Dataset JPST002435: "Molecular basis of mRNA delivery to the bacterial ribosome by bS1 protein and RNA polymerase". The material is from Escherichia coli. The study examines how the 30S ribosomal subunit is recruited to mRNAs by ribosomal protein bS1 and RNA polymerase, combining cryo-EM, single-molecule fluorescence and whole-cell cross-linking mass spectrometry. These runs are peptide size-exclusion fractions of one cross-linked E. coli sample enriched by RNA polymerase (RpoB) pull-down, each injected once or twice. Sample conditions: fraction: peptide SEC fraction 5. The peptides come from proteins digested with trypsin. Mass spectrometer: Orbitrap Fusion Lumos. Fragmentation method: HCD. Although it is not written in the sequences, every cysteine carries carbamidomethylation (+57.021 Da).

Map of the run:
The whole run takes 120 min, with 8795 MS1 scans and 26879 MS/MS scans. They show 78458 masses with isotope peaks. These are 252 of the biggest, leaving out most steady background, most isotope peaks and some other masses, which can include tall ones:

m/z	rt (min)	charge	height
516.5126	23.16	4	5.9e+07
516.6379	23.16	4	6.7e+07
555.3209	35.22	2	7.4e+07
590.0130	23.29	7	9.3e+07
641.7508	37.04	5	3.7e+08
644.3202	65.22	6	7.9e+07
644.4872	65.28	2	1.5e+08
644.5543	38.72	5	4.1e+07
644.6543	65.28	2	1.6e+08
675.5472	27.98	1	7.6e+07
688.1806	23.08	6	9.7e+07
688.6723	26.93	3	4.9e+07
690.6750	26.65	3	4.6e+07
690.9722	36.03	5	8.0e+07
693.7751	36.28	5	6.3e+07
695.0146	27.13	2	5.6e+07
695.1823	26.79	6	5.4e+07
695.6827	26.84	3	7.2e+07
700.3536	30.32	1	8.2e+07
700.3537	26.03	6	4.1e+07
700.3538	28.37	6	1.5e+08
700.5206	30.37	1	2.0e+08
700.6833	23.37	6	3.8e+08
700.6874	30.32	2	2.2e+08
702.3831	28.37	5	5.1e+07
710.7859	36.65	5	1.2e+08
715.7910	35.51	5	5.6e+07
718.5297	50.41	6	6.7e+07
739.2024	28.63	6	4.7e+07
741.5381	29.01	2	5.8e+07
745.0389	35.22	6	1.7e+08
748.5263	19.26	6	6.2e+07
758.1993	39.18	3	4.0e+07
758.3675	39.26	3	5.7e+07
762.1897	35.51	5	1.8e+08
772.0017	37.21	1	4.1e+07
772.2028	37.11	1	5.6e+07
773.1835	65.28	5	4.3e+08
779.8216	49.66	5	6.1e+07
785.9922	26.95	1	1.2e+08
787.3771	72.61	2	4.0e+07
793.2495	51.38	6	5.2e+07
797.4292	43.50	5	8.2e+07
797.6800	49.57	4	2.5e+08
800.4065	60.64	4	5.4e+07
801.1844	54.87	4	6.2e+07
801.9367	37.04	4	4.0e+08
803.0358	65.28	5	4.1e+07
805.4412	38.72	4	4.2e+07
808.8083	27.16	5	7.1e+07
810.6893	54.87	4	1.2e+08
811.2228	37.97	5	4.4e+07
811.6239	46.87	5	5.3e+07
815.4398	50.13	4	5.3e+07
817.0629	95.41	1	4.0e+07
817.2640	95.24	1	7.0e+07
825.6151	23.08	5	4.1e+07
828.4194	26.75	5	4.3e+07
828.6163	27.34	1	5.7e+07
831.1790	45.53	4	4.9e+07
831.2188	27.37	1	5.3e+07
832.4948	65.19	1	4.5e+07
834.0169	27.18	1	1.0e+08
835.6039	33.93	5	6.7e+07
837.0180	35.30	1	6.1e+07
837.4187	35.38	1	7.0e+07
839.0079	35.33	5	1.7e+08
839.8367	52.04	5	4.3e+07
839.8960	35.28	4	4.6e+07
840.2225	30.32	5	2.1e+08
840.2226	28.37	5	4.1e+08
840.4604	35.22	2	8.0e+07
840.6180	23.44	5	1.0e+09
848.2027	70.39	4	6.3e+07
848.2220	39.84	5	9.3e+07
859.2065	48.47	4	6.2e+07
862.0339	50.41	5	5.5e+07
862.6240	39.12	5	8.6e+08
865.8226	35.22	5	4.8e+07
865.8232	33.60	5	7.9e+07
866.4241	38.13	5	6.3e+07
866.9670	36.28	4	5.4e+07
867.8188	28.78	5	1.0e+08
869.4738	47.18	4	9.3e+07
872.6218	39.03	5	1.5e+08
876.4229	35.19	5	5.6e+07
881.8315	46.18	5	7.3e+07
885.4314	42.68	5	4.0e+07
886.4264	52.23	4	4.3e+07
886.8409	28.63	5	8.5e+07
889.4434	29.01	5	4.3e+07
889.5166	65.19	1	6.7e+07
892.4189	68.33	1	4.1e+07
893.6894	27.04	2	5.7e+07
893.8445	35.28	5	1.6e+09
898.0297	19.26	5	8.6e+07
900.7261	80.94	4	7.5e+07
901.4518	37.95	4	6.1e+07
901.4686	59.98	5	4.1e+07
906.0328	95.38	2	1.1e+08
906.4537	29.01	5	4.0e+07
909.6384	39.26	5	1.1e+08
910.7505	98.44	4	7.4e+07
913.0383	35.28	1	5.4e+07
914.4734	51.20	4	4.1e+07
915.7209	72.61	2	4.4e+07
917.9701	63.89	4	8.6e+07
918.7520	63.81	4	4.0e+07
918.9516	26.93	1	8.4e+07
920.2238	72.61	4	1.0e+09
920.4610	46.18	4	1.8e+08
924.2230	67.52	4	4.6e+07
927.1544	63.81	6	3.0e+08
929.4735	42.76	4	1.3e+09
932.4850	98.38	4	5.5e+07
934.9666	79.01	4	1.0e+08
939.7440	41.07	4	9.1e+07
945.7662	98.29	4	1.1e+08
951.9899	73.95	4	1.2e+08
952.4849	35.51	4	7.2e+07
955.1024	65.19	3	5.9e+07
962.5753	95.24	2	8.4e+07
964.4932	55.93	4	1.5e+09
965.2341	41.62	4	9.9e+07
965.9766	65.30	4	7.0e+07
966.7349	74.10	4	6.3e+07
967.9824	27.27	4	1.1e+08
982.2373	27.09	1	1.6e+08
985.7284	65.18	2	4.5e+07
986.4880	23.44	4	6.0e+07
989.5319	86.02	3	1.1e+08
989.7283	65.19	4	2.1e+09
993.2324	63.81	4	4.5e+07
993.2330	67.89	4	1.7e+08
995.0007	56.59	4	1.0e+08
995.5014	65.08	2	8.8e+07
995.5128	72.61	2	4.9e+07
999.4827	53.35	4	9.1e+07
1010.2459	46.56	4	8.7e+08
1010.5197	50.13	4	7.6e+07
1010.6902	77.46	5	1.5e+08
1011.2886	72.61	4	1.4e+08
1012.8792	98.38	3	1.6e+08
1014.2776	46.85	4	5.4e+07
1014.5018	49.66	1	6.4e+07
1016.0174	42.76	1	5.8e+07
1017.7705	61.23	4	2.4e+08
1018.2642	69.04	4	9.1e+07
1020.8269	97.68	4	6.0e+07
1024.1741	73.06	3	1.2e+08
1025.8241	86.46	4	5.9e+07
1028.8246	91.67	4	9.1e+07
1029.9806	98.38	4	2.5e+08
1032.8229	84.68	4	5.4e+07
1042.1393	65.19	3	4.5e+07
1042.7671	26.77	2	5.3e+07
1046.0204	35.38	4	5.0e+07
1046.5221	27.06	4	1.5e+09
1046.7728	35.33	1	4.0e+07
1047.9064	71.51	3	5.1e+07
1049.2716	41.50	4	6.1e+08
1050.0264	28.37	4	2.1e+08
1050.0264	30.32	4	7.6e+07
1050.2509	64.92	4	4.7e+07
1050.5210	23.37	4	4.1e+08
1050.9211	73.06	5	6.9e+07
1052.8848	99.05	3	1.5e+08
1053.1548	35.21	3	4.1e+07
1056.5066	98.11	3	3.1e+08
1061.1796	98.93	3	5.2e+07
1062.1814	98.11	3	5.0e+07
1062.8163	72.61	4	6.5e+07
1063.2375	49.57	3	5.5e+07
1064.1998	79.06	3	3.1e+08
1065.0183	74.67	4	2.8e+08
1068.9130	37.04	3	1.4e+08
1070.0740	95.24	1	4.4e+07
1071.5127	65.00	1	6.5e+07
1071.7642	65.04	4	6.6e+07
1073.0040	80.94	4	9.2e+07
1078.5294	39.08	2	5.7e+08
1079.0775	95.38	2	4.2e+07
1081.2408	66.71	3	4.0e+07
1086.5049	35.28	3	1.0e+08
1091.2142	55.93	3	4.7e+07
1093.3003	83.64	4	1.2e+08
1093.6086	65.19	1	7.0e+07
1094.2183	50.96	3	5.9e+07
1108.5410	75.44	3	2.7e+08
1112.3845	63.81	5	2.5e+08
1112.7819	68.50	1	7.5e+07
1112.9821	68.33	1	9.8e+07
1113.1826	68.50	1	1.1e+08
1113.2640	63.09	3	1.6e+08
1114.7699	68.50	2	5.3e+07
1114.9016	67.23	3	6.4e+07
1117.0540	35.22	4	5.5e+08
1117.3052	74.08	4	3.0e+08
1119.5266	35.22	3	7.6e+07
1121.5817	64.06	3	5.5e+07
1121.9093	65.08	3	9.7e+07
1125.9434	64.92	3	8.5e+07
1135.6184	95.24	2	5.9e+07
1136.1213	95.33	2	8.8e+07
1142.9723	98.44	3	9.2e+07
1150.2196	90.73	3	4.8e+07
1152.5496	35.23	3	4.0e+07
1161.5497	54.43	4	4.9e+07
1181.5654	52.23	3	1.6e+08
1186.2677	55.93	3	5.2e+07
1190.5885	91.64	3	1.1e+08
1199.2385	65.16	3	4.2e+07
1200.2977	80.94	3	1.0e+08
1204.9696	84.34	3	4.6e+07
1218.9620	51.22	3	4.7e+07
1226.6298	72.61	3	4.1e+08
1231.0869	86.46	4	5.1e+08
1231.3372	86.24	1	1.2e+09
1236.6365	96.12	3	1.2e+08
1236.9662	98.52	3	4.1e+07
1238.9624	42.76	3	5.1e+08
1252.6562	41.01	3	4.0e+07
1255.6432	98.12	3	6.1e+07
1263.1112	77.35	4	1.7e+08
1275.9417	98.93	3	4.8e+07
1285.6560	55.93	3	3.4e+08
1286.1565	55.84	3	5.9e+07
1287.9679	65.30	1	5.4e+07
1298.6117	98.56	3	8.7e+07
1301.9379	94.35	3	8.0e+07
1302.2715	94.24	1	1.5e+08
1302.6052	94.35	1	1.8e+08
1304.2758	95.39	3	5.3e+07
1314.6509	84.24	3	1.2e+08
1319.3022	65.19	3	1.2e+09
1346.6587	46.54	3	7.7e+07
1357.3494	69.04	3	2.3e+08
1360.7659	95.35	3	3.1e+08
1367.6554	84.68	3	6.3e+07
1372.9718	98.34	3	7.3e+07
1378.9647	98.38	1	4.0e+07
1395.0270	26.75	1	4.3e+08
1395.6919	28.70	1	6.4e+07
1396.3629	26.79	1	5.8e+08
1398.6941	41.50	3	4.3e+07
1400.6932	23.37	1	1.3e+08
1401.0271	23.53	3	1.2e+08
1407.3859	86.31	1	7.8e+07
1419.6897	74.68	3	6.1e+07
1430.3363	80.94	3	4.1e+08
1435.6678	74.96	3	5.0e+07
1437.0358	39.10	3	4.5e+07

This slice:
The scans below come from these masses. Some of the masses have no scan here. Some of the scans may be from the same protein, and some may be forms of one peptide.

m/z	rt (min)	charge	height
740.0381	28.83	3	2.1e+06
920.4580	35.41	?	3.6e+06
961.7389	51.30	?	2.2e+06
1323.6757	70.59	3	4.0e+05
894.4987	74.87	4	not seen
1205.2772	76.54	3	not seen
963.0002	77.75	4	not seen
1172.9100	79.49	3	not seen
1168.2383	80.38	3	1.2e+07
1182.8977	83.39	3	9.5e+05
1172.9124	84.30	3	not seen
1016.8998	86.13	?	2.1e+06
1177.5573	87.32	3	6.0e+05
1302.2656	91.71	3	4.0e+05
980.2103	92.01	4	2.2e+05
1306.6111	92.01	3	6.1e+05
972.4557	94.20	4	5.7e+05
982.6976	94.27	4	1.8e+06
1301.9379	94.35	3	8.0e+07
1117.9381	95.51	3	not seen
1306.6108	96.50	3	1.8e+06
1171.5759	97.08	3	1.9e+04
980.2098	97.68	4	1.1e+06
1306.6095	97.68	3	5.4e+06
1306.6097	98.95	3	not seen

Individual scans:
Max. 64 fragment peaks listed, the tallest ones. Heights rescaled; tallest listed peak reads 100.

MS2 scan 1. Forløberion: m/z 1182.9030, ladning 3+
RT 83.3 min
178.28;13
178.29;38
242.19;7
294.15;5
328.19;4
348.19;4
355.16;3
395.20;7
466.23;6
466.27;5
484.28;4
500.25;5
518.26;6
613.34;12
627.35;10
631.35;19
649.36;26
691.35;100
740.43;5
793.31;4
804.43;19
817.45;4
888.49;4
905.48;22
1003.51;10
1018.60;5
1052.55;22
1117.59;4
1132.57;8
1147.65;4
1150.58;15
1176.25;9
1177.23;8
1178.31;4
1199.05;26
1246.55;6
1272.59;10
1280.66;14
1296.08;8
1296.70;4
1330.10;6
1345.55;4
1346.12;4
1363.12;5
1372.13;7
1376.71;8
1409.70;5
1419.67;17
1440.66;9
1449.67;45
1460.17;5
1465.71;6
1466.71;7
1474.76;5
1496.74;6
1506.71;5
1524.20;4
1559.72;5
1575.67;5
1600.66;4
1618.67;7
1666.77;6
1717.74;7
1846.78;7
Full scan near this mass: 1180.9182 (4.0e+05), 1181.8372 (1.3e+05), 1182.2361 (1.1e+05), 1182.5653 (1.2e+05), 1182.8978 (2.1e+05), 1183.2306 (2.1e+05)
Hits:
1. FSLSTLPAADFPNLDDW(+31.99)QSEVEFTLPQATM(+15.99)K, very likely, 85%
Protein: Beta sliding clamp (dnaN, P0A990)
Annotated peaks: 691.35 y6, 1449.67 y25²⁺, 1199.05 y20²⁺, 649.36 b6, 1052.55 y9, 905.48 y8, 631.35 b6-H2O, 804.43 y7, 1150.58 b11, 1280.66 y11, 1003.51 b10, 627.35 y6-CH4SO, 1272.59 y21²⁺, 1440.66 y25-H2O²⁺, 1132.57 b11-H2O, 1177.23 parent-NH3³⁺, 395.20 y3, 1330.10 y22²⁺, 518.26 b5-H2O, 1496.74 y13, 466.23 y4, 1474.76 b14, 1409.70 y12, 294.15 y2, 740.43 y7-CH4SO, 817.45 b8, 888.49 b9, 1117.59 y10-CH4SO, 348.19 b3, 355.16 int(PAAD)

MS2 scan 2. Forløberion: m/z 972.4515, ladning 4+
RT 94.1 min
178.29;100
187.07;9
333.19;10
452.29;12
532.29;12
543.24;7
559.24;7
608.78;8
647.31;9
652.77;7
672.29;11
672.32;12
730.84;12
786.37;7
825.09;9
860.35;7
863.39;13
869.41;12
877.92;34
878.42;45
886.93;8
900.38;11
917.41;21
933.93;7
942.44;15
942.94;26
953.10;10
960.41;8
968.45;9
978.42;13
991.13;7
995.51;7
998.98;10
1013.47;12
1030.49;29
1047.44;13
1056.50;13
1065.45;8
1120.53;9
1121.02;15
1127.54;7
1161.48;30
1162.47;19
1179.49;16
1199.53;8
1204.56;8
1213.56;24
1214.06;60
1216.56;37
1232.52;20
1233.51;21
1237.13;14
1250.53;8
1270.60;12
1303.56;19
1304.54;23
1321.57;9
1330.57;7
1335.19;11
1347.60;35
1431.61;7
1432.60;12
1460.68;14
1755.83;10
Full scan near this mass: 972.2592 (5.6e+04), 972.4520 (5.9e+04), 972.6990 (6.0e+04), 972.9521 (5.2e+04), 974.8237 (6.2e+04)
Hits: unidentified

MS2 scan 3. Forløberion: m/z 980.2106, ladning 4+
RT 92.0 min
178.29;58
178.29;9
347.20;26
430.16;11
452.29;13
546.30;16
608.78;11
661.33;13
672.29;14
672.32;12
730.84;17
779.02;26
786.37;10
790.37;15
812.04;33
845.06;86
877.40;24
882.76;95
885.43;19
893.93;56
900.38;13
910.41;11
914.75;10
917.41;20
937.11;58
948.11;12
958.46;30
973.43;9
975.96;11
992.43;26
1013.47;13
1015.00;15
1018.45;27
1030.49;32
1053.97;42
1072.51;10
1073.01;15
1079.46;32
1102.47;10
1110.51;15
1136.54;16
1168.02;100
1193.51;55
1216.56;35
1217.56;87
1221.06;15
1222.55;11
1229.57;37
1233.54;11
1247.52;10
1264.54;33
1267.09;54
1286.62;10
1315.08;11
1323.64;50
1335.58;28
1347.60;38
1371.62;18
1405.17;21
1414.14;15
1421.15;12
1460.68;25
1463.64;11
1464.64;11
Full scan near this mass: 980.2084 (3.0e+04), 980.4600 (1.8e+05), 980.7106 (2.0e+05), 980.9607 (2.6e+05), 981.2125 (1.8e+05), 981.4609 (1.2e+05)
Hits:
1. LSNDELNMLGEMIGEQDIEPLLQAANSDSEDAQSAR(+14.02), very likely, 85%
Protein: RNA polymerase-associated protein RapA (rapA, P60241)
Annotated peaks: 893.93 y17²⁺, 1193.51 y11, 1347.60 b12, 1229.57 y23²⁺, 1216.56 b11, 1264.54 y12, 1079.46 y10, 1030.49 b9, 958.46 y18²⁺, 1335.58 y13, 347.20 y3, 992.43 y9, 1460.68 b13, 877.40 y8, 917.41 b8, 885.43 y17-NH3²⁺, 1136.54 y21²⁺, 546.30 y5, 1221.06 y23-NH3²⁺, 1015.00 y19²⁺, 1073.01 y20²⁺+i, 790.37 y7, 1013.47 b9-NH3, 452.29 int(PLLQ), 661.33 y6, 900.38 b8-NH3, 672.32 b6, 975.96 parent-NH3⁴⁺, 430.16 int(GEQD), 1464.64 y14+i, 1463.64 y14, 1072.51 y20²⁺, 1247.52 y12-NH3, 786.37 b7

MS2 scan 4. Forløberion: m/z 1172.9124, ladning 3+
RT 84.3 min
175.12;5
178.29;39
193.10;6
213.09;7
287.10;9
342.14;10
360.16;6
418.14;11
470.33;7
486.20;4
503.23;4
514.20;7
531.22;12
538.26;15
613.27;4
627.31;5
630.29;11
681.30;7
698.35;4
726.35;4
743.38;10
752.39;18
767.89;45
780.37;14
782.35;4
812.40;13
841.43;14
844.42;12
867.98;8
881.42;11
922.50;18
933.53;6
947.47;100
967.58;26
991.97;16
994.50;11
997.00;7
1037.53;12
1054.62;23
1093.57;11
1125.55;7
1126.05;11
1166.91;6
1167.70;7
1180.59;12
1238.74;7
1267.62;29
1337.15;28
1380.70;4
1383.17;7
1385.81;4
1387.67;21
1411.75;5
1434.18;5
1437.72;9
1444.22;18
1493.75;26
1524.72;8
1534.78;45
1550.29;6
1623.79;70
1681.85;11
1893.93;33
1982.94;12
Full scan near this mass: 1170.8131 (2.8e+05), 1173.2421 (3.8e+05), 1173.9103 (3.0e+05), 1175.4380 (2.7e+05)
Hits:
1. GDNMIVLTPSDHMLVPDFPGLSE(+14.02)DGITITFDR, very likely, 90%
Protein: RNA polymerase-associated protein RapA (rapA, P60241)
Annotated peaks: 947.47 y17²⁺, 1623.79 b15, 767.89 y14²⁺, 1534.78 y14, 1893.93 y17, 1267.62 y11, 1337.15 y24²⁺, 1493.75 y27²⁺, 1387.67 y25²⁺, 922.50 y8, 752.39 y6, 1444.22 y26²⁺, 991.97 b18²⁺, 538.26 y4, 841.43 y15²⁺, 812.40 b15²⁺, 531.22 b5, 1982.94 b18, 844.42 b8, 1180.59 y10, 1037.53 y9, 418.14 b4, 1126.05 b21²⁺+i, 630.29 b6, 1681.85 y15, 743.38 b7, 1437.72 y13, 287.10 b3, 1524.72 b14, 514.20 b5-NH3, 1125.55 b21²⁺, 1383.17 b26²⁺, 997.00 y18²⁺, 681.30 int(PSDHML), 213.09 int(PD), 360.16 int(PDF), 1166.91 parent-H2O³⁺, 1550.29 y28²⁺, 175.12 y1, 627.31 int(PDFPGL), 503.23 a5, 613.27 b6-NH3, 726.35 b7-NH3, 1380.70 y12

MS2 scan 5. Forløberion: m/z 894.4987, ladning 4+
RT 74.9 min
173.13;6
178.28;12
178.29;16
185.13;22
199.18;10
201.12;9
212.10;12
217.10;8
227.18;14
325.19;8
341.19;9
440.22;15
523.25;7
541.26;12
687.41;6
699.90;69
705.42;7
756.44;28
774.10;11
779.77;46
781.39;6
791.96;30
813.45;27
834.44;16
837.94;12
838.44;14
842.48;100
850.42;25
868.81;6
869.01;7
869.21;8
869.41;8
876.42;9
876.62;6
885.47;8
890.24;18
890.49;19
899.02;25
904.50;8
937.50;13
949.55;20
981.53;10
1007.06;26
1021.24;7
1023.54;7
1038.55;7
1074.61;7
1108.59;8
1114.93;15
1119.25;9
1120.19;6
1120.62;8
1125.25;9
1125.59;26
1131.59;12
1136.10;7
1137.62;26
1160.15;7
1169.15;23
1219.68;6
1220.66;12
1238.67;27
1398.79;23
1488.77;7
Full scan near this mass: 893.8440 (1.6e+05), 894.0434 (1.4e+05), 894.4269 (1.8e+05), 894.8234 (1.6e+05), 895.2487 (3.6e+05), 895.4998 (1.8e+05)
Hits:
1. LLLTTYFEGVTPNLDTITALPVQGLHVDLVHGK, near certain, 99%
Protein: 5-methyltetrahydropteroyltriglutamate--homocysteine methyltransferase (metE, Q8X8L5)
Annotated peaks: 842.48 y16²⁺, 699.90 y13²⁺, 779.77 y22³⁺, 791.96 y15²⁺, 756.44 y14²⁺, 1238.67 b11, 813.45 y23³⁺, 1137.62 b10, 1007.06 y19²⁺, 899.02 y17²⁺, 1398.79 y13, 1169.15 y22²⁺, 185.13 int(AL), 949.55 y18²⁺, 890.49 parent-NH3⁴⁺+i, 890.24 parent-NH3⁴⁺, 440.22 int(PNLD), 227.18 b2, 541.26 int(PNLDT), 1220.66 b11-H2O, 212.10 int(PN), 199.18 a2, 981.53 b8, 341.19 y3, 201.12 int(VT), 904.50 y8, 1120.62 y21²⁺, 325.19 int(PNL), 1038.55 b9, 705.42 b6, 1160.15 y22-H2O²⁺, 1074.61 y10, 1219.68 y23²⁺, 687.41 b6-H2O, 173.13 int(VT-CO)

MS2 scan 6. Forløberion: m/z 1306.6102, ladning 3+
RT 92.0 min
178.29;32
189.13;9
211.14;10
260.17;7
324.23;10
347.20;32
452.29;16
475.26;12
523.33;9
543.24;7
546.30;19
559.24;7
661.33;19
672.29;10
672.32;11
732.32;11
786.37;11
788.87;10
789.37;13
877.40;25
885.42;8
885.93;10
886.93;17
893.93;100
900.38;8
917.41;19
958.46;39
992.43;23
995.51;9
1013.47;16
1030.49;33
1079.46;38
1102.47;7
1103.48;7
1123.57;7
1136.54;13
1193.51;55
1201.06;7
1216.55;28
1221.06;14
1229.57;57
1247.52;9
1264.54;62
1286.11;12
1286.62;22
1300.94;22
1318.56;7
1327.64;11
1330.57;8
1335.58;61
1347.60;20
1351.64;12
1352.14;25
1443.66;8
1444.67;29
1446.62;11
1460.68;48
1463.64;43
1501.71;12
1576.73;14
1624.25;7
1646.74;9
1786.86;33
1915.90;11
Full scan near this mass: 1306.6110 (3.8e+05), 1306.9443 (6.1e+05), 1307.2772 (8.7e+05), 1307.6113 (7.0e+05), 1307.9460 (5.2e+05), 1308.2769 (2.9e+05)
Same neutral mass as scan 3, in a different charge state and at about the same time. Recurring here: that scan's y11, y12, y13, y14, y17²⁺, y18²⁺, y21²⁺ and y23²⁺.
Hits:
1. LSNDELNMLGEMIGEQDIEPLLQAANSDSEDAQSAR(+14.02), very likely, 90%
Protein: RNA polymerase-associated protein RapA (rapA, P60241)
Annotated peaks: 893.93 y17²⁺, 1264.54 y12, 1335.58 y13, 1229.57 y23²⁺, 1193.51 y11, 1460.68 b13, 1463.64 y14, 958.46 y18²⁺, 1079.46 y10, 1030.49 b9, 1786.86 y17, 347.20 y3, 1444.67 y27²⁺, 1216.55 b11, 1352.14 y25²⁺+i, 877.40 y8, 992.43 y9, 1286.62 y24²⁺+i, 1300.94 parent-NH3³⁺, 1347.60 b12, 546.30 y5, 661.33 y6, 917.41 b8, 452.29 int(PLLQ), 1013.47 b9-NH3, 1576.73 y15, 1221.06 y23-NH3²⁺, 789.37 y15²⁺+i, 1136.54 y21²⁺, 475.26 y4, 1351.64 y25²⁺, 1286.11 y24²⁺, 672.32 b6, 732.32 y14²⁺, 1446.62 y14-NH3, 786.37 b7, 1915.90 y18, 788.87 y15²⁺, 211.14 int(PL), 324.23 int(PLL), 885.93 y17-NH3²⁺+i, 523.33 int(PLLQA), 189.13 y1, 1646.74 b15, 1247.52 y12-NH3, 1443.66 b13-NH3, 885.42 y17-NH3²⁺, 900.38 b8-NH3, 1330.57 b12-NH3, 1318.56 y13-NH3, 260.17 y2, 1201.06 y22²⁺, 559.24 b5

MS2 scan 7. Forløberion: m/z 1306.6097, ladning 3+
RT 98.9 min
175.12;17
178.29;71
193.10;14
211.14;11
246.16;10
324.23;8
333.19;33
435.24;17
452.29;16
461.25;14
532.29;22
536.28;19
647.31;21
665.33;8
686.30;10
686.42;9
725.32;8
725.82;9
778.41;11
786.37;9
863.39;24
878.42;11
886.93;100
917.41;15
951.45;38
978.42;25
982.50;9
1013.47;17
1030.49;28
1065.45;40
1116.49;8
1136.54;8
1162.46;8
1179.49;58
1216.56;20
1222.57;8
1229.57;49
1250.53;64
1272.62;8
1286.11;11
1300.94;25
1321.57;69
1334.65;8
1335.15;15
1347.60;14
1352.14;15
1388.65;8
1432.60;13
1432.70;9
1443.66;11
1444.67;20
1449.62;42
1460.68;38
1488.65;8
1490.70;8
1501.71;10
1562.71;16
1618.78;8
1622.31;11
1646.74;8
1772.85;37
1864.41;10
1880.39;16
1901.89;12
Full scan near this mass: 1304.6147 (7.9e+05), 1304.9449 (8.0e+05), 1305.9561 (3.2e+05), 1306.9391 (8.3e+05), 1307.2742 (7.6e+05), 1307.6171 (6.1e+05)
Hits: no reliable match

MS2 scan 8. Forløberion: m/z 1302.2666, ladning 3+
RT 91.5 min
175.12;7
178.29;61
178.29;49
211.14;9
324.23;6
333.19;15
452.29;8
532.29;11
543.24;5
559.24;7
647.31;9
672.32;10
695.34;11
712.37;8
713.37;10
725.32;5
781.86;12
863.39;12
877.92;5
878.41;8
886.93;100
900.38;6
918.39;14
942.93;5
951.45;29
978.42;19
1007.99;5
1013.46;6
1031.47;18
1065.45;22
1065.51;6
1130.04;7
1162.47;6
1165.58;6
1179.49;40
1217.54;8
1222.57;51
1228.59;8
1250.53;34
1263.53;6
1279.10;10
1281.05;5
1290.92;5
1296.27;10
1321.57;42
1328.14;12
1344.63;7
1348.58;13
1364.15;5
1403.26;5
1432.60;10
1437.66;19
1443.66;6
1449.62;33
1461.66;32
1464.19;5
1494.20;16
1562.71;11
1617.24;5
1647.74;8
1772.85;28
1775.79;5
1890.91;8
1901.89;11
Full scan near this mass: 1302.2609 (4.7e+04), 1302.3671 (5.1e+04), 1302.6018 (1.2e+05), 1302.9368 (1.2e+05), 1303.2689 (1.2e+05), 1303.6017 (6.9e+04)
Hits:
1. LSNDELN(+0.98)MLGEMIGEQDIEPLLQAANSDSEDAQSAR, very likely, 95%
Protein: RNA polymerase-associated protein RapA (rapA, P60241)
Annotated peaks: 886.93 y17²⁺, 1222.57 y23²⁺, 1321.57 y13, 1179.49 y11, 1250.53 y12, 1449.62 y14, 1461.66 b13, 951.45 y18²⁺, 1772.85 y17, 1065.45 y10, 1437.66 y27²⁺, 978.42 y9, 1031.47 b9, 1494.20 y28²⁺, 333.19 y3, 918.39 b8, 1348.58 b12, 863.39 y8, 781.86 y15²⁺, 1562.71 y15, 532.29 y5, 1901.89 y18, 1296.27 parent-H2O³⁺, 1279.10 y24²⁺, 672.32 b6, 1432.60 y14-NH3, 647.31 y6, 211.14 int(PL), 452.29 int(PLLQ), 1217.54 b11, 1647.74 b15, 878.41 y17-NH3²⁺, 1344.63 y25²⁺, 175.12 y1, 559.24 b5, 1162.47 y11-NH3, 900.38 b8-H2O, 1065.51 y20²⁺, 324.23 int(PLL), 1013.46 b9-H2O, 1443.66 b13-H2O, 1617.24 y30²⁺, 877.92 y17-H2O²⁺, 725.32 y14²⁺, 1007.99 y19²⁺, 942.93 y18-NH3²⁺, 1775.79 b16

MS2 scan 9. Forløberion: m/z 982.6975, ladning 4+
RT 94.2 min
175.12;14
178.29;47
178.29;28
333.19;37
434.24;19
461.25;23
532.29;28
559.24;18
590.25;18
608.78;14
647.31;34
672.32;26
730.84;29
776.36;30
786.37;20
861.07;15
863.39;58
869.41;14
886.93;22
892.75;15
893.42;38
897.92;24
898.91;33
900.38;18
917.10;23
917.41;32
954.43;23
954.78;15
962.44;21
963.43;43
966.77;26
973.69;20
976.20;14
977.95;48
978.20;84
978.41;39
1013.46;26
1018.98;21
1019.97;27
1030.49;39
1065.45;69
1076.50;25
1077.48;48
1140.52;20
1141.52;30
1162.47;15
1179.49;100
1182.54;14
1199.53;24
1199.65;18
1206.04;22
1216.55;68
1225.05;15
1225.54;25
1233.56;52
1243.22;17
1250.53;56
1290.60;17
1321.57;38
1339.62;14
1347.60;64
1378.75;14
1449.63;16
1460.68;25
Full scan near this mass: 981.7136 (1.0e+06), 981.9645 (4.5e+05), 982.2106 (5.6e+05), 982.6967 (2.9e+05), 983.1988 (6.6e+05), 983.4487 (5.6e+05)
Compared with scan 3, the neutral mass is about 9.95 Da heavier. Shared peaks include that scan's b6, b7, b8, b9, b11, b12 and b13. Moved by the same mass, divided by the ion's charge: that scan's y18²⁺ to 963.43, y19²⁺ to 1019.97, y20²⁺ to 1077.48, y21²⁺ to 1141.52.
Hits:
1. LSNDELNMLGEMIGEQDIEPLLQAANSDSEDAQSAR and an aluminium ion in place of three protons (+23.958 Da), position not fixed by the fragments, very likely, 90%
Protein: RNA polymerase-associated protein RapA (rapA, P60241)
Annotated peaks: 1179.49 y11, 978.20 parent-H2O⁴⁺, 1065.45 y10, 1216.55 b11, 1347.60 b12, 863.39 y8, 1250.53 y12, 1077.48 y20²⁺, 963.43 y18²⁺, 1030.49 b9, 978.41 y9, 1321.57 y13, 333.19 y3, 647.31 y6, 917.41 b8, 1141.52 y21²⁺, 776.36 y7, 532.29 y5, 1019.97 y19²⁺, 1013.46 b9-NH3, 672.32 b6, 1225.54 y23-H2O²⁺, 1460.68 b13, 1199.53 b11-NH3, 954.43 y18-H2O²⁺, 461.25 y4, 1206.04 y22²⁺, 886.93 y17²⁺, 786.37 b7, 590.25 y11²⁺, 900.38 b8-NH3, 559.24 b5, 1449.63 y14, 1162.47 y11-NH3, 175.12 y1

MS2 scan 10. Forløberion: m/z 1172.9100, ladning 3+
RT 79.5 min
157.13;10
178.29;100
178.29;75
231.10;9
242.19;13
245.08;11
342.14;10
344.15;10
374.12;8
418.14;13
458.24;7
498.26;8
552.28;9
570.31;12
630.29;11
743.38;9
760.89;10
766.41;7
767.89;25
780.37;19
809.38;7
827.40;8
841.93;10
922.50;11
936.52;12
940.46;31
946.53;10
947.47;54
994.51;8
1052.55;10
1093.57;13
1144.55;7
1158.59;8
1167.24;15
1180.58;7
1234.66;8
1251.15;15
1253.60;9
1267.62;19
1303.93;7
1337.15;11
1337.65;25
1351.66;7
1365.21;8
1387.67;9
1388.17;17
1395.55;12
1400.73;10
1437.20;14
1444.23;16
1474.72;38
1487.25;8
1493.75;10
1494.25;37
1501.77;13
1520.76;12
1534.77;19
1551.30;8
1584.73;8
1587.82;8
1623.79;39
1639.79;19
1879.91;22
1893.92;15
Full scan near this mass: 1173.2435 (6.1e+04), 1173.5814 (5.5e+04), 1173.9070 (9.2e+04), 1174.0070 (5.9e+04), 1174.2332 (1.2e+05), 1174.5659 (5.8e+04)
Hits: no reliable match

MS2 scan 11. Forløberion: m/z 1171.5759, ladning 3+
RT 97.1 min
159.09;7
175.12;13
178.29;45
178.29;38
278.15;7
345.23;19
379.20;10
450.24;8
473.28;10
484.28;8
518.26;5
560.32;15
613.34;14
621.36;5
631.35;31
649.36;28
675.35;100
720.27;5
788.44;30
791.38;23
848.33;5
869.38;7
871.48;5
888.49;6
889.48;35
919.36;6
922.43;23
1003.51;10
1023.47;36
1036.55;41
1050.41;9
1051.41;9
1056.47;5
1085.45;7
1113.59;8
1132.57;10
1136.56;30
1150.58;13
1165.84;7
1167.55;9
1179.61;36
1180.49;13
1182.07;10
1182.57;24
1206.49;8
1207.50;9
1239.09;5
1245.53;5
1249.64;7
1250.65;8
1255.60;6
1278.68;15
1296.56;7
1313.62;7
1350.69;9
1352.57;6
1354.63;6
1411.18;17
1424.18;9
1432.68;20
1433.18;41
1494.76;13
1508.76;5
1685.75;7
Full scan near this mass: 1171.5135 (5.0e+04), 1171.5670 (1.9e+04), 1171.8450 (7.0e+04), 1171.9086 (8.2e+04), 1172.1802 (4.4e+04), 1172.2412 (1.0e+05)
Hits:
1. FSLSTLPAADFPNLDDWQSEVE(+14.02)FTLPQATMK, toss-up, 40%
Protein: Beta sliding clamp (dnaN, P0A990), if the peptide is right
Annotated peaks: 675.35 y6, 1433.18 y25²⁺+i, 1036.55 y9, 1179.61 y10, 889.48 y8, 631.35 b6-H2O, 788.44 y7, 649.36 b6, 1182.57 y20²⁺+i, 1432.68 y25²⁺, 1278.68 y11, 1494.76 y13, 1150.58 b11, 1003.51 b10, 379.20 y3, 1182.07 y20²⁺, 1132.57 b11-H2O, 1424.18 y25-NH3²⁺, 450.24 y4, 159.09 immonium W, 278.15 y2, 888.49 b9, 1255.60 y21²⁺, 621.36 a6, 871.48 y8-H2O, 518.26 b5-H2O

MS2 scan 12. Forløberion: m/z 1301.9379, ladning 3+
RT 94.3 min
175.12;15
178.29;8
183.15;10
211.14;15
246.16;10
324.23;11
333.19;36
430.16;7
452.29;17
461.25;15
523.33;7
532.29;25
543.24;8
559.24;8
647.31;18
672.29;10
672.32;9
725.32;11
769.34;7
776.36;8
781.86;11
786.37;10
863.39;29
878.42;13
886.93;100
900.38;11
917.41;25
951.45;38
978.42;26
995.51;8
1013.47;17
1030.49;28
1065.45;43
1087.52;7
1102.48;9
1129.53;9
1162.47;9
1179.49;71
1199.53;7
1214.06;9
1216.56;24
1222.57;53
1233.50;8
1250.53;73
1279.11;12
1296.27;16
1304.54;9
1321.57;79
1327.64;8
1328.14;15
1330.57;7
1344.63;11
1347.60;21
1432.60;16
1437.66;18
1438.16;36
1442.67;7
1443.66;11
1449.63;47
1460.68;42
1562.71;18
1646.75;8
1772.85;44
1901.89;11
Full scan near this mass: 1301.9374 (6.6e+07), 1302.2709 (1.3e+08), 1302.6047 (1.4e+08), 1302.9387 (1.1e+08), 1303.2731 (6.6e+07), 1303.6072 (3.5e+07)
Against scan 8, this peptide measures about 0.99 Da lighter. Recurring here: that scan's y17, y17²⁺, y18, y18²⁺, y23²⁺, y24²⁺, y25²⁺ and y27²⁺. Shifted by that mass: that scan's b8 to 917.41, b9 to 1030.49, b11 to 1216.56, b12 to 1347.60, b13 to 1460.68.
Hits:
1. LSNDELNMLGEMIGEQDIEPLLQAANSDSEDAQSAR, near certain, 99%
Protein: RNA polymerase-associated protein RapA (rapA, P60241)
Annotated peaks: 886.93 y17²⁺, 1321.57 y13, 1250.53 y12, 1179.49 y11, 1222.57 y23²⁺, 1449.63 y14, 1772.85 y17, 1065.45 y10, 1460.68 b13, 951.45 y18²⁺, 333.19 y3, 1438.16 y27²⁺+i, 863.39 y8, 1030.49 b9, 978.42 y9, 532.29 y5, 917.41 b8, 1216.56 b11, 1347.60 b12, 647.31 y6, 1562.71 y15, 1437.66 y27²⁺, 452.29 int(PLLQ), 1013.47 b9-NH3, 1296.27 parent-NH3³⁺, 1432.60 y14-NH3, 211.14 int(PL), 175.12 y1, 461.25 y4, 878.42 y17-NH3²⁺, 1279.11 y24²⁺, 725.32 y14²⁺, 1344.63 y25²⁺, 324.23 int(PLL), 1443.66 b13-NH3, 781.86 y15²⁺, 900.38 b8-NH3, 1901.89 y18, 183.15 int(PL-CO), 786.37 b7, 246.16 y2, 1214.06 y23-NH3²⁺, 1304.54 y13-NH3, 1129.53 y21²⁺, 672.32 b6, 1162.47 y11-NH3, 1233.50 y12-NH3, 1646.75 b15, 776.36 y7, 559.24 b5, 769.34 b7-NH3, 523.33 int(PLLQA), 1330.57 b12-NH3, 1087.52 b10, 1442.67 b13-H2O, 1199.53 b11-NH3, 430.16 int(GEQD)

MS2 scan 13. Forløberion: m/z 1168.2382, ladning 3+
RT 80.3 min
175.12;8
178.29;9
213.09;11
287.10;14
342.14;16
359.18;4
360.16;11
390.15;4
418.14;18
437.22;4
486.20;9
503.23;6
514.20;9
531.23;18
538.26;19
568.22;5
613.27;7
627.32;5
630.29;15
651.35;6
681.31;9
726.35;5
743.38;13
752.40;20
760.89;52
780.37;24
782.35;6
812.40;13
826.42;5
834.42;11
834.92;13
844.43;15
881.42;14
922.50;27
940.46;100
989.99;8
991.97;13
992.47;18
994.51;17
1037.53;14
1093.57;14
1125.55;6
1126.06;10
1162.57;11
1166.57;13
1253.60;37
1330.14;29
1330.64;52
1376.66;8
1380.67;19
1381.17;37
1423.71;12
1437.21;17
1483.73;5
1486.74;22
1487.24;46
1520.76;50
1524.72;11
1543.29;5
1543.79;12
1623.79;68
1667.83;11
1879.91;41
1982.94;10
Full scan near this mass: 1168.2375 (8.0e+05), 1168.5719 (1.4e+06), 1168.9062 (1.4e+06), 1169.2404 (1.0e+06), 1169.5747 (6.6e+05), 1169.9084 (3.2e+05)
Relative to scan 4, this peptide measures about 14.02 Da lighter. Shared peaks include scan 4's b18, b18²⁺, b21²⁺, y1, y4, y6, y8 and y9. Moved by the same mass, divided by the ion's charge: that scan's y10 to 1166.57, y11 to 1253.60, y13 to 1423.71, y14 to 1520.76, y14²⁺ to 760.89.
Hits:
1. GDNMIVLTPSDHMLVPDFPGLSEDGITITFDR, near certain, 99%
Protein: RNA polymerase-associated protein RapA (rapA, P60241)
Annotated peaks: 940.46 y17²⁺, 1623.79 b15, 1330.64 y24²⁺+i, 760.89 y14²⁺, 1520.76 y14, 1487.24 y27²⁺+i, 1879.91 y17, 1253.60 y11, 1381.17 y25²⁺+i, 1330.14 y24²⁺, 922.50 y8, 1486.74 y27²⁺, 752.40 y6, 1380.67 y25²⁺, 538.26 y4, 418.14 b4, 992.47 b18²⁺+i, 531.23 b5, 1437.21 y26²⁺, 630.29 b6, 844.43 b8, 1037.53 y9, 287.10 b3, 991.97 b18²⁺, 1166.57 y10, 834.92 y15²⁺+i, 812.40 b15²⁺, 743.38 b7, 1423.71 y13, 1543.79 y28²⁺+i, 834.42 y15²⁺, 1667.83 y15, 1524.72 b14, 213.09 int(PD), 1162.57 parent-NH3³⁺, 360.16 int(PDF), 1982.94 b18, 1126.06 b21²⁺+i, 681.31 int(PSDHML), 514.20 b5-NH3, 175.12 y1, 989.99 y18²⁺, 613.27 b6-NH3, 503.23 a5, 651.35 y5, 1125.55 b21²⁺, 627.32 int(PDFPGL), 1543.29 y28²⁺, 726.35 b7-NH3, 568.22 int(PSDHM), 826.42 b8-H2O, 437.22 y3, 390.15 a4, 359.18 int(NMI)

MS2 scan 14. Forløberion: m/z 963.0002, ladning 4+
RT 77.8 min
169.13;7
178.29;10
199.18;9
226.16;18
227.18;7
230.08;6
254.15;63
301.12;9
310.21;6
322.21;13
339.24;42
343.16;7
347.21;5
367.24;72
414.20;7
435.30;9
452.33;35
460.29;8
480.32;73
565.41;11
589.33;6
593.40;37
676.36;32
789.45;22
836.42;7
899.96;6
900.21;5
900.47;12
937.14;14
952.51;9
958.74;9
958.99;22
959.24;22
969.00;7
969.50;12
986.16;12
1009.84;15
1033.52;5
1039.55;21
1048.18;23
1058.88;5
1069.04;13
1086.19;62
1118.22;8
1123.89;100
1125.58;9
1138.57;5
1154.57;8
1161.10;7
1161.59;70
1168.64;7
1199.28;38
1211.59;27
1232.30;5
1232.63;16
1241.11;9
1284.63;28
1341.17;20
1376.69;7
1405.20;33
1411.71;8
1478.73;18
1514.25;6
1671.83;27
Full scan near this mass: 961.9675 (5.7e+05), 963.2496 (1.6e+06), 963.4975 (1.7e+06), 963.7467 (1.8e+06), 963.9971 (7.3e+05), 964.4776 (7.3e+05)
Hits:
1. GPVLILNDAFGALSCALAEHKPYSIGDSYISELATR, near certain, 99%
Protein: Ribosomal RNA large subunit methyltransferase G (rlmG, P42596)
Annotated peaks: 1123.89 y31³⁺, 480.32 b5, 367.24 b4, 1161.59 y32³⁺, 254.15 b3, 1086.19 y30³⁺, 339.24 a4, 1199.28 y33³⁺, 593.40 b6, 452.33 a5, 1405.20 y26²⁺, 676.36 y6, 1284.63 y23²⁺, 1671.83 y15, 1211.59 y11, 1048.18 y29³⁺, 789.45 y7, 958.99 parent-NH3⁴⁺+i, 959.24 parent-NH3⁴⁺+2i, 1039.55 y9, 1341.17 y24²⁺, 1478.73 y27²⁺, 226.16 a3, 1232.63 y34³⁺+i, 1009.84 y28³⁺, 937.14 y26³⁺, 1069.04 y19²⁺, 969.50 y17²⁺+i, 986.16 y27³⁺, 900.47 y16²⁺, 565.41 a6, 199.18 int(LI-CO), 1241.11 y22²⁺, 1125.58 y20²⁺, 301.12 int(NDA), 958.74 parent-NH3⁴⁺, 952.51 y8, 460.29 y4, 1411.71 y13, 1154.57 y10, 969.00 y17²⁺, 227.18 int(LI), 414.20 int(LNDA), 1161.10 y21²⁺, 343.16 int(LND), 1376.69 y25²⁺, 836.42 y15²⁺, 1168.64 b12, 1514.25 y28²⁺, 310.21 int(PVL), 589.33 y5, 230.08 int(ND), 1232.30 y34³⁺, 1033.52 y18²⁺, 347.21 y3

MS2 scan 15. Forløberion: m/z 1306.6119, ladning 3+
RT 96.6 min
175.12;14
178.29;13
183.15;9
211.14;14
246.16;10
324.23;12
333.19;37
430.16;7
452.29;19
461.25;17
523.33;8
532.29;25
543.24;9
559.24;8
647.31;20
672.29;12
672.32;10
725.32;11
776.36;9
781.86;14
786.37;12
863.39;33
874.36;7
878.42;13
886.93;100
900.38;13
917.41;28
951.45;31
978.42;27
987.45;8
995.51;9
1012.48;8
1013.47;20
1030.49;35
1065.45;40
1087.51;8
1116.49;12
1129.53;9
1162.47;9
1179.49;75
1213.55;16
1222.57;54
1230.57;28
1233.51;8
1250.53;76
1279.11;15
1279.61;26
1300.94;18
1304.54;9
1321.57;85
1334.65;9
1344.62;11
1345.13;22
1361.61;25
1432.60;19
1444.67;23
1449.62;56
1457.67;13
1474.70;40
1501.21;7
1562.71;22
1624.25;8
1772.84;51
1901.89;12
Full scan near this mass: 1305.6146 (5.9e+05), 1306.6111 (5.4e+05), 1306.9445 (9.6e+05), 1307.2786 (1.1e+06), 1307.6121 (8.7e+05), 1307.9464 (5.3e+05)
Same neutral mass as scan 3, in a different charge state, but 5 min later. A modification may sit on another residue here, which would move the fragments between the two sites. The peaks in common include that scan's b6, b7, b8 and b9.
Hits:
1. LSNDELNMLGE(+14.02)MIGEQDIEPLLQAANSDSEDAQSAR, very likely, 90%
Protein: RNA polymerase-associated protein RapA (rapA, P60241)
Annotated peaks: 886.93 y17²⁺, 1321.57 y13, 1250.53 y12, 1179.49 y11, 1449.62 y14, 1222.57 y23²⁺, 1772.84 y17, 1474.70 b13, 1065.45 y10, 333.19 y3, 1030.49 b9, 863.39 y8, 951.45 y18²⁺, 917.41 b8, 1230.57 b11, 978.42 y9, 1279.61 y24²⁺+i, 532.29 y5, 1361.61 b12, 1444.67 y27²⁺, 1562.71 y15, 1345.13 y25²⁺+i, 1013.47 b9-NH3, 647.31 y6, 452.29 int(PLLQ), 1432.60 y14-NH3, 1300.94 parent-NH3³⁺, 461.25 y4, 1213.55 b11-NH3, 1279.11 y24²⁺, 211.14 int(PL), 781.86 y15²⁺, 175.12 y1, 900.38 b8-NH3, 878.42 y17-NH3²⁺, 1457.67 b13-NH3, 1901.89 y18, 786.37 b7, 324.23 int(PLL), 1344.62 y25²⁺, 725.32 y14²⁺, 672.32 b6, 246.16 y2, 1304.54 y13-NH3, 1129.53 y21²⁺, 776.36 y7, 1162.47 y11-NH3, 183.15 int(PL-CO), 523.33 int(PLLQA), 1233.51 y12-NH3, 559.24 b5, 1012.48 b9-H2O, 1087.51 b10, 430.16 int(GEQD), 1501.21 y28²⁺

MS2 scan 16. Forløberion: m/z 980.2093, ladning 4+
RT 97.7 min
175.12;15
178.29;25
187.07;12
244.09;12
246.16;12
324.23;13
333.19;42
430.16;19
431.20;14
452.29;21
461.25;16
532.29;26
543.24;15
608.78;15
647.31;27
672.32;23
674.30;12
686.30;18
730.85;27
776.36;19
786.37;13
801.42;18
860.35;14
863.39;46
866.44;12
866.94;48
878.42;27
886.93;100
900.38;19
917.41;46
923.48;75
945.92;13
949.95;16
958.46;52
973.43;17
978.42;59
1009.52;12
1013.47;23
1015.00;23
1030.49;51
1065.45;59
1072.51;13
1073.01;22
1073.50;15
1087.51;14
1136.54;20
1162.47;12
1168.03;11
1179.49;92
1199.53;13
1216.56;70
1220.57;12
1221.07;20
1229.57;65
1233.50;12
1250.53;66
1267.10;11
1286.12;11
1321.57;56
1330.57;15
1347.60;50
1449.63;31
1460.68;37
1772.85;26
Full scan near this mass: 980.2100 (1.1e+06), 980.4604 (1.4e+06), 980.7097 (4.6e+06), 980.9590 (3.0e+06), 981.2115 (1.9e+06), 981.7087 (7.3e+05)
The same neutral mass as scan 6, at another charge, but 6 min later. A modification may sit on another residue here, which would move the fragments between the two sites. Recurring here: that scan's b9, b11, b12, b13, y18²⁺, y21²⁺, y23²⁺ and y24²⁺.
Hits:
1. LSNDELNMLGEMIGEQDIE(+14.02)PLLQAANSDSEDAQSAR, very likely, 90%
Protein: RNA polymerase-associated protein RapA (rapA, P60241)
Annotated peaks: 886.93 y17²⁺, 1179.49 y11, 1216.56 b11, 1250.53 y12, 1229.57 y23²⁺, 978.42 y9, 1065.45 y10, 1321.57 y13, 958.46 y18²⁺, 1030.49 b9, 1347.60 b12, 863.39 y8, 917.41 b8, 333.19 y3, 1460.68 b13, 1449.63 y14, 878.42 y17-NH3²⁺, 647.31 y6, 1772.85 y17, 532.29 y5, 1013.47 b9-NH3, 672.32 b6, 1015.00 y19²⁺, 1073.01 y20²⁺+i, 452.29 int(PLLQ), 1221.07 y23-NH3²⁺, 1136.54 y21²⁺, 776.36 y7, 430.16 int(GEQD), 900.38 b8-NH3, 461.25 y4, 949.95 y18-NH3²⁺, 175.12 y1, 1330.57 b12-NH3, 1087.51 b10, 431.20 int(MLGE), 1199.53 b11-NH3, 324.23 int(PLL), 1072.51 y20²⁺, 786.37 b7, 187.07 int(GE), 1233.50 y12-NH3, 246.16 y2, 1162.47 y11-NH3, 1220.57 y23-H2O²⁺, 244.09 int(QD), 1286.12 y24²⁺

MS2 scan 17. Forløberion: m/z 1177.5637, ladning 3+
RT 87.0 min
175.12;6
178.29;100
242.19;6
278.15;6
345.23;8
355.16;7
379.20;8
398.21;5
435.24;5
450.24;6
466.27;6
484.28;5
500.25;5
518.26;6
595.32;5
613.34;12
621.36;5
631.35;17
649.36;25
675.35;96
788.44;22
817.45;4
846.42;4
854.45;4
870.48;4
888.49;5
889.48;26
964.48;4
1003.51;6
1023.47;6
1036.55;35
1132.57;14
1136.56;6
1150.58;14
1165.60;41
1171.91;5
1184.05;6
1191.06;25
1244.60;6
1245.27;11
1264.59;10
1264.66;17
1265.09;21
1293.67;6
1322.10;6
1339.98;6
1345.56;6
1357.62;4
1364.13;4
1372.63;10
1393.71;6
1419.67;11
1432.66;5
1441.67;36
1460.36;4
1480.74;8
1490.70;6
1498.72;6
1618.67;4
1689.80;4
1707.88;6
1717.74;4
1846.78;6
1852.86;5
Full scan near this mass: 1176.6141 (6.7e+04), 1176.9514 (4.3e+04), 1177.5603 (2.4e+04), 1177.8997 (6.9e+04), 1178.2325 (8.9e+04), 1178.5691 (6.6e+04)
Compared with scan 1, the neutral mass is about 16.02 Da lighter. The peaks in common include scan 1's b6, b8, b9, b10 and b11. Moved by the same mass, divided by the ion's charge: that scan's y9 to 1036.55, y11 to 1264.66, y12 to 1393.71, y13 to 1480.74, y20²⁺ to 1191.06.
Hits:
1. FSLSTLPAADFPNLDDW(+31.99)QSEVEFTLPQATMK, likely, 80%
Protein: Beta sliding clamp (dnaN, P0A990), if the peptide is right
Annotated peaks: 675.35 y6, 1165.60 y10, 1441.67 y25²⁺, 1036.55 y9, 889.48 y8, 1191.06 y20²⁺, 649.36 b6, 788.44 y7, 1265.09 y21²⁺+i, 1264.66 y11, 631.35 b6-H2O, 1132.57 b11-H2O, 1150.58 b11, 1264.59 y21²⁺, 1480.74 y13, 379.20 y3, 355.16 int(PAAD), 450.24 y4, 1322.10 y22²⁺, 278.15 y2, 1393.71 y12, 1003.51 b10, 518.26 b5-H2O, 398.21 int(PQAT), 888.49 b9, 621.36 a6, 1432.66 y25-H2O²⁺, 870.48 b9-H2O, 817.45 b8, 1357.62 y23²⁺

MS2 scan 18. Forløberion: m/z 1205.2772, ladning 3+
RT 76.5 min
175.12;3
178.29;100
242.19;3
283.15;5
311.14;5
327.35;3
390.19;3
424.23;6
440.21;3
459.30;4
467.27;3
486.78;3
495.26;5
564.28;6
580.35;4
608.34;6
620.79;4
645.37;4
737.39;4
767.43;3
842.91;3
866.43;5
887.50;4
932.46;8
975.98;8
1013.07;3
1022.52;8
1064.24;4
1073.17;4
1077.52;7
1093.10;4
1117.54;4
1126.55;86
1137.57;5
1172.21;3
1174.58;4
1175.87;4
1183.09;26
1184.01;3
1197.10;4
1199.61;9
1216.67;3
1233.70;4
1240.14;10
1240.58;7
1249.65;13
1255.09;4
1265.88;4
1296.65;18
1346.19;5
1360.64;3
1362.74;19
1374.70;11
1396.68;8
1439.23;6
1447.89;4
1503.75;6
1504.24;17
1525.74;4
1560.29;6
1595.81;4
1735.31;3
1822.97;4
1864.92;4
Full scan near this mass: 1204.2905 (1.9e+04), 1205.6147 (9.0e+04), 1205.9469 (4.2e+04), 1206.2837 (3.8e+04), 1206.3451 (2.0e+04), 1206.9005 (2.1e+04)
Hits:
1. YFLALEEGVNLLPGFSPELQGVYSETDADGVKR, near certain, 99%
Protein: Constitutive ornithine decarboxylase (speC, P21169)
Annotated peaks: 1126.55 y21²⁺, 1183.09 y22²⁺, 1362.74 b12, 1296.65 y24²⁺, 1504.24 y28²⁺+i, 1249.65 b11, 1374.70 y26²⁺, 1199.61 parent-NH3³⁺, 975.98 y18²⁺, 1022.52 b9, 1396.68 y13, 932.46 y17²⁺, 1240.58 y11, 1077.52 y10, 424.23 b3, 1560.29 y29²⁺, 608.34 b5, 1503.75 y28²⁺, 1439.23 y27²⁺, 311.14 b2, 283.15 a2, 866.43 b7, 1346.19 y25²⁺, 495.26 b4, 737.39 b6, 645.37 y6, 1117.54 y21-H2O²⁺, 459.30 y4, 620.79 y11²⁺, 580.35 a5, 1174.58 y22-NH3²⁺, 1595.81 y30²⁺, 467.27 a4, 175.12 y1

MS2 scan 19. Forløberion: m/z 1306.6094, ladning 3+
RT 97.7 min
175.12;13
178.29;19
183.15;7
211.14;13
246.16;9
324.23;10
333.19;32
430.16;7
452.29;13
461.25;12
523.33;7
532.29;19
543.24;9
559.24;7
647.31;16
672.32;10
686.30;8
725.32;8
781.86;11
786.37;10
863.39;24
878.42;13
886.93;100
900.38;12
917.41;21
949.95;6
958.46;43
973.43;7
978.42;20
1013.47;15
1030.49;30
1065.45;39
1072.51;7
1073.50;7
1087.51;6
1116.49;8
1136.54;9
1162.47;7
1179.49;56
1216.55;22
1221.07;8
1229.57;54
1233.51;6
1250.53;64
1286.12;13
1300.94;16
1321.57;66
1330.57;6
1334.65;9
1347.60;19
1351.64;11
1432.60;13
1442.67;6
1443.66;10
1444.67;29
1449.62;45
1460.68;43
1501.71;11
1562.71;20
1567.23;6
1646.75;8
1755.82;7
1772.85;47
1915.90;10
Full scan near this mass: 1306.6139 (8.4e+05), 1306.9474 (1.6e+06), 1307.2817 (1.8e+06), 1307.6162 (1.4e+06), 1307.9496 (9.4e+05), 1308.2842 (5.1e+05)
Same neutral mass as scan 16, at another charge and at about the same time. Shared peaks include that scan's y14, y17, y17²⁺, y18²⁺, y20²⁺, y21²⁺, y23²⁺ and y24²⁺.
Hits:
1. LSNDELNMLGEMIGEQDIE(+14.02)PLLQAANSDSEDAQSAR, very likely, 85%
Protein: RNA polymerase-associated protein RapA (rapA, P60241)
Annotated peaks: 886.93 y17²⁺, 1321.57 y13, 1250.53 y12, 1179.49 y11, 1229.57 y23²⁺, 1772.85 y17, 1449.62 y14, 958.46 y18²⁺, 1460.68 b13, 1065.45 y10, 333.19 y3, 1030.49 b9, 1444.67 y27²⁺, 863.39 y8, 1216.55 b11, 917.41 b8, 978.42 y9, 1562.71 y15, 1347.60 b12, 532.29 y5, 1300.94 parent-NH3³⁺, 647.31 y6, 1013.47 b9-NH3, 175.12 y1, 1432.60 y14-NH3, 452.29 int(PLLQ), 878.42 y17-NH3²⁺, 211.14 int(PL), 1286.12 y24²⁺, 461.25 y4, 900.38 b8-NH3, 781.86 y15²⁺, 1351.64 y25²⁺, 786.37 b7, 1915.90 y18, 672.32 b6, 1443.66 b13-NH3, 324.23 int(PLL), 246.16 y2, 1136.54 y21²⁺, 1221.07 y23-NH3²⁺, 725.32 y14²⁺, 1646.75 b15, 183.15 int(PL-CO), 559.24 b5, 1162.47 y11-NH3, 1755.82 y17-NH3, 523.33 int(PLLQA), 430.16 int(GEQD), 1072.51 y20²⁺, 949.95 y18-NH3²⁺, 1087.51 b10, 1442.67 b13-H2O, 1330.57 b12-NH3, 1233.51 y12-NH3

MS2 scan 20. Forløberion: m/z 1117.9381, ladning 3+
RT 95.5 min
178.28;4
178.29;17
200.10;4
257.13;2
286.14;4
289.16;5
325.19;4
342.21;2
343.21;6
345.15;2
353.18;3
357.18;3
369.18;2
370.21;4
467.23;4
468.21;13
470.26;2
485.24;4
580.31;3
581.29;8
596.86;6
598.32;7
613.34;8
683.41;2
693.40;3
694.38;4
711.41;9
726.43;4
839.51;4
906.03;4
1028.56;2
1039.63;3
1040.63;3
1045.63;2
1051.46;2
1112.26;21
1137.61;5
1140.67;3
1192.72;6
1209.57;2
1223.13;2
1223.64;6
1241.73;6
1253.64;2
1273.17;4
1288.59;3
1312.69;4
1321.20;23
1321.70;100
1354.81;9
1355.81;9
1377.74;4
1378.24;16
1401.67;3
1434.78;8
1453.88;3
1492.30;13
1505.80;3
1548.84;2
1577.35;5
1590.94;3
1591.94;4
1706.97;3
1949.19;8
Hits:
1. QAGIDLLPVGDFAWYDHVLTTSLLLGNVPAR, near certain, 99%
Protein: 5-methyltetrahydropteroyltriglutamate--homocysteine methyltransferase (metE, Q8X8L5)
Annotated peaks: 1321.20 y24²⁺, 1112.26 parent-NH3³⁺, 468.21 b5-NH3, 711.41 b7, 1355.81 y13+i, 1354.81 y13, 581.29 b6-NH3, 613.34 y6, 598.32 b6, 343.21 y3, 1241.73 y12, 1591.94 y15+i, 1312.69 y24-NH3²⁺, 839.51 y8, 1377.74 y25²⁺, 467.23 b5-H2O, 485.24 b5, 370.21 b4, 694.38 b7-NH3, 200.10 b2, 726.43 y7, 286.14 int(GID), 1453.88 y14, 693.40 b7-H2O, 1590.94 y15, 1040.63 y10+i, 353.18 b4-NH3, 580.31 b6-H2O, 1140.67 y11, 1039.63 y10, 357.18 int(AGID), 683.41 a7, 257.13 b3, 342.21 a4, 1223.13 y22²⁺, 369.18 int(PVGD)

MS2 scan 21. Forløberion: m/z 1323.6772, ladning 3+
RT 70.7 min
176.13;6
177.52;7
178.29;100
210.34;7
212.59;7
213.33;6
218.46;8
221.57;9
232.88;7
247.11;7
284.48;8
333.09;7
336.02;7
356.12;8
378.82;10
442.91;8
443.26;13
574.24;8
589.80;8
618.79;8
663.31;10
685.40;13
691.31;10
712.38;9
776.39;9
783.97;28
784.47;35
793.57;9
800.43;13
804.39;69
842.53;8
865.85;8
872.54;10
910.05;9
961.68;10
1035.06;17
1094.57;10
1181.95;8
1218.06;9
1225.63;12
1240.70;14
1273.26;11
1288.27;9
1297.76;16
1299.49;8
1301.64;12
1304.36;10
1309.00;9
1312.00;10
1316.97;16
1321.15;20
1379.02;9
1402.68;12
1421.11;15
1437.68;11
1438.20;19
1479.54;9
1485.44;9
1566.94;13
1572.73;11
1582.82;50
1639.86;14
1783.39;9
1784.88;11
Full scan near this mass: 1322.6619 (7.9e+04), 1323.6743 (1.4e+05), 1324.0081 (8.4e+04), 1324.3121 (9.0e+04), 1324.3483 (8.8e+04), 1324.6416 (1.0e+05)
Hits:
1. FFMQHLPENLEGEIVDLGCGN(+0.98)GVIGLTLLDKNPQAK as its M+1 isotope, very likely, 90%
Protein: Ribosomal RNA large subunit methyltransferase G (rlmG, P42596)
Annotated peaks: 804.39 b6, 1582.82 y30²⁺, 784.47 y15²⁺+i, 783.97 y15²⁺, 1035.06 y20²⁺, 1297.76 y12, 1566.94 y15, 800.43 y7, 685.40 y6, 443.26 y4, 1784.88 b15, 1572.73 b13, 663.31 a5, 691.31 b5, 776.39 a6

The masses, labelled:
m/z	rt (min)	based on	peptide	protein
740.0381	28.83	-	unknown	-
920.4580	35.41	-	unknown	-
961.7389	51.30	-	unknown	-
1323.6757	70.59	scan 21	FFMQHLPENLEGEIVDLGCGN(+0.98)GVIGLTLLDKNPQAK as its M+1 isotope	rlmG
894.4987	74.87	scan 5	LLLTTYFEGVTPNLDTITALPVQGLHVDLVHGK	metE
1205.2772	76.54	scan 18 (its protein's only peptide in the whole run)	YFLALEEGVNLLPGFSPELQGVYSETDADGVKR	speC (rests on one peptide)
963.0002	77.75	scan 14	GPVLILNDAFGALSCALAEHKPYSIGDSYISELATR	rlmG
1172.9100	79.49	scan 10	unknown	-
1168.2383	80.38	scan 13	GDNMIVLTPSDHMLVPDFPGLSEDGITITFDR	rapA
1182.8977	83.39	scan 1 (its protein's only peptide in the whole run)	FSLSTLPAADFPNLDDW(+31.99)QSEVEFTLPQATM(+15.99)K	dnaN (rests on one peptide)
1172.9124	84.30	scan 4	GDNMIVLTPSDHMLVPDFPGLSE(+14.02)DGITITFDR	rapA
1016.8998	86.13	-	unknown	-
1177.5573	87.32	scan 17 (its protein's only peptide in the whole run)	FSLSTLPAADFPNLDDW(+31.99)QSEVEFTLPQATMK (uncertain)	dnaN, if the peptide is right (rests on one peptide)
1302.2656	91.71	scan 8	LSNDELN(+0.98)MLGEMIGEQDIEPLLQAANSDSEDAQSAR	rapA
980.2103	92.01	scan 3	LSNDELNMLGEMIGEQDIEPLLQAANSDSEDAQSAR(+14.02)	rapA
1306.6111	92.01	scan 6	LSNDELNMLGEMIGEQDIEPLLQAANSDSEDAQSAR(+14.02)	rapA
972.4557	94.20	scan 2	unknown	-
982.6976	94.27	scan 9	LSNDELNMLGEMIGEQDIEPLLQAANSDSEDAQSAR with an aluminium ion in place of three protons (+23.958 Da) (unlocalised)	rapA
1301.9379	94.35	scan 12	LSNDELNMLGEMIGEQDIEPLLQAANSDSEDAQSAR	rapA
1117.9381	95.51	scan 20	QAGIDLLPVGDFAWYDHVLTTSLLLGNVPAR	metE
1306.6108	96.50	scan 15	LSNDELNMLGE(+14.02)MIGEQDIEPLLQAANSDSEDAQSAR	rapA
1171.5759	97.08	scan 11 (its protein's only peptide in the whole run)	FSLSTLPAADFPNLDDWQSEVE(+14.02)FTLPQATMK (only a guess)	dnaN, if the peptide is right (rests on one peptide)
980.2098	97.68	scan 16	LSNDELNMLGEMIGEQDIE(+14.02)PLLQAANSDSEDAQSAR	rapA
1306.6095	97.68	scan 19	LSNDELNMLGEMIGEQDIE(+14.02)PLLQAANSDSEDAQSAR	rapA
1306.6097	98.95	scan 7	unknown	-

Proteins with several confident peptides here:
- Scans 3, 4, 6, 8, 9, 12, 13, 15, 16 and 19: 2 peptides of RNA polymerase-associated protein RapA (rapA, P60241). These scans cover residues 365-400 and 734-765 of its 968 residues.
- Scans 5 and 20: 2 peptides of 5-methyltetrahydropteroyltriglutamate--homocysteine methyltransferase (metE, Q8X8L5). These scans cover residues 53-83 and 238-270 of its 753 residues.
- Scans 14 and 21: 2 peptides of Ribosomal RNA large subunit methyltransferase G (rlmG, P42596). These scans cover residues 46-81 and 219-254 of its 378 residues.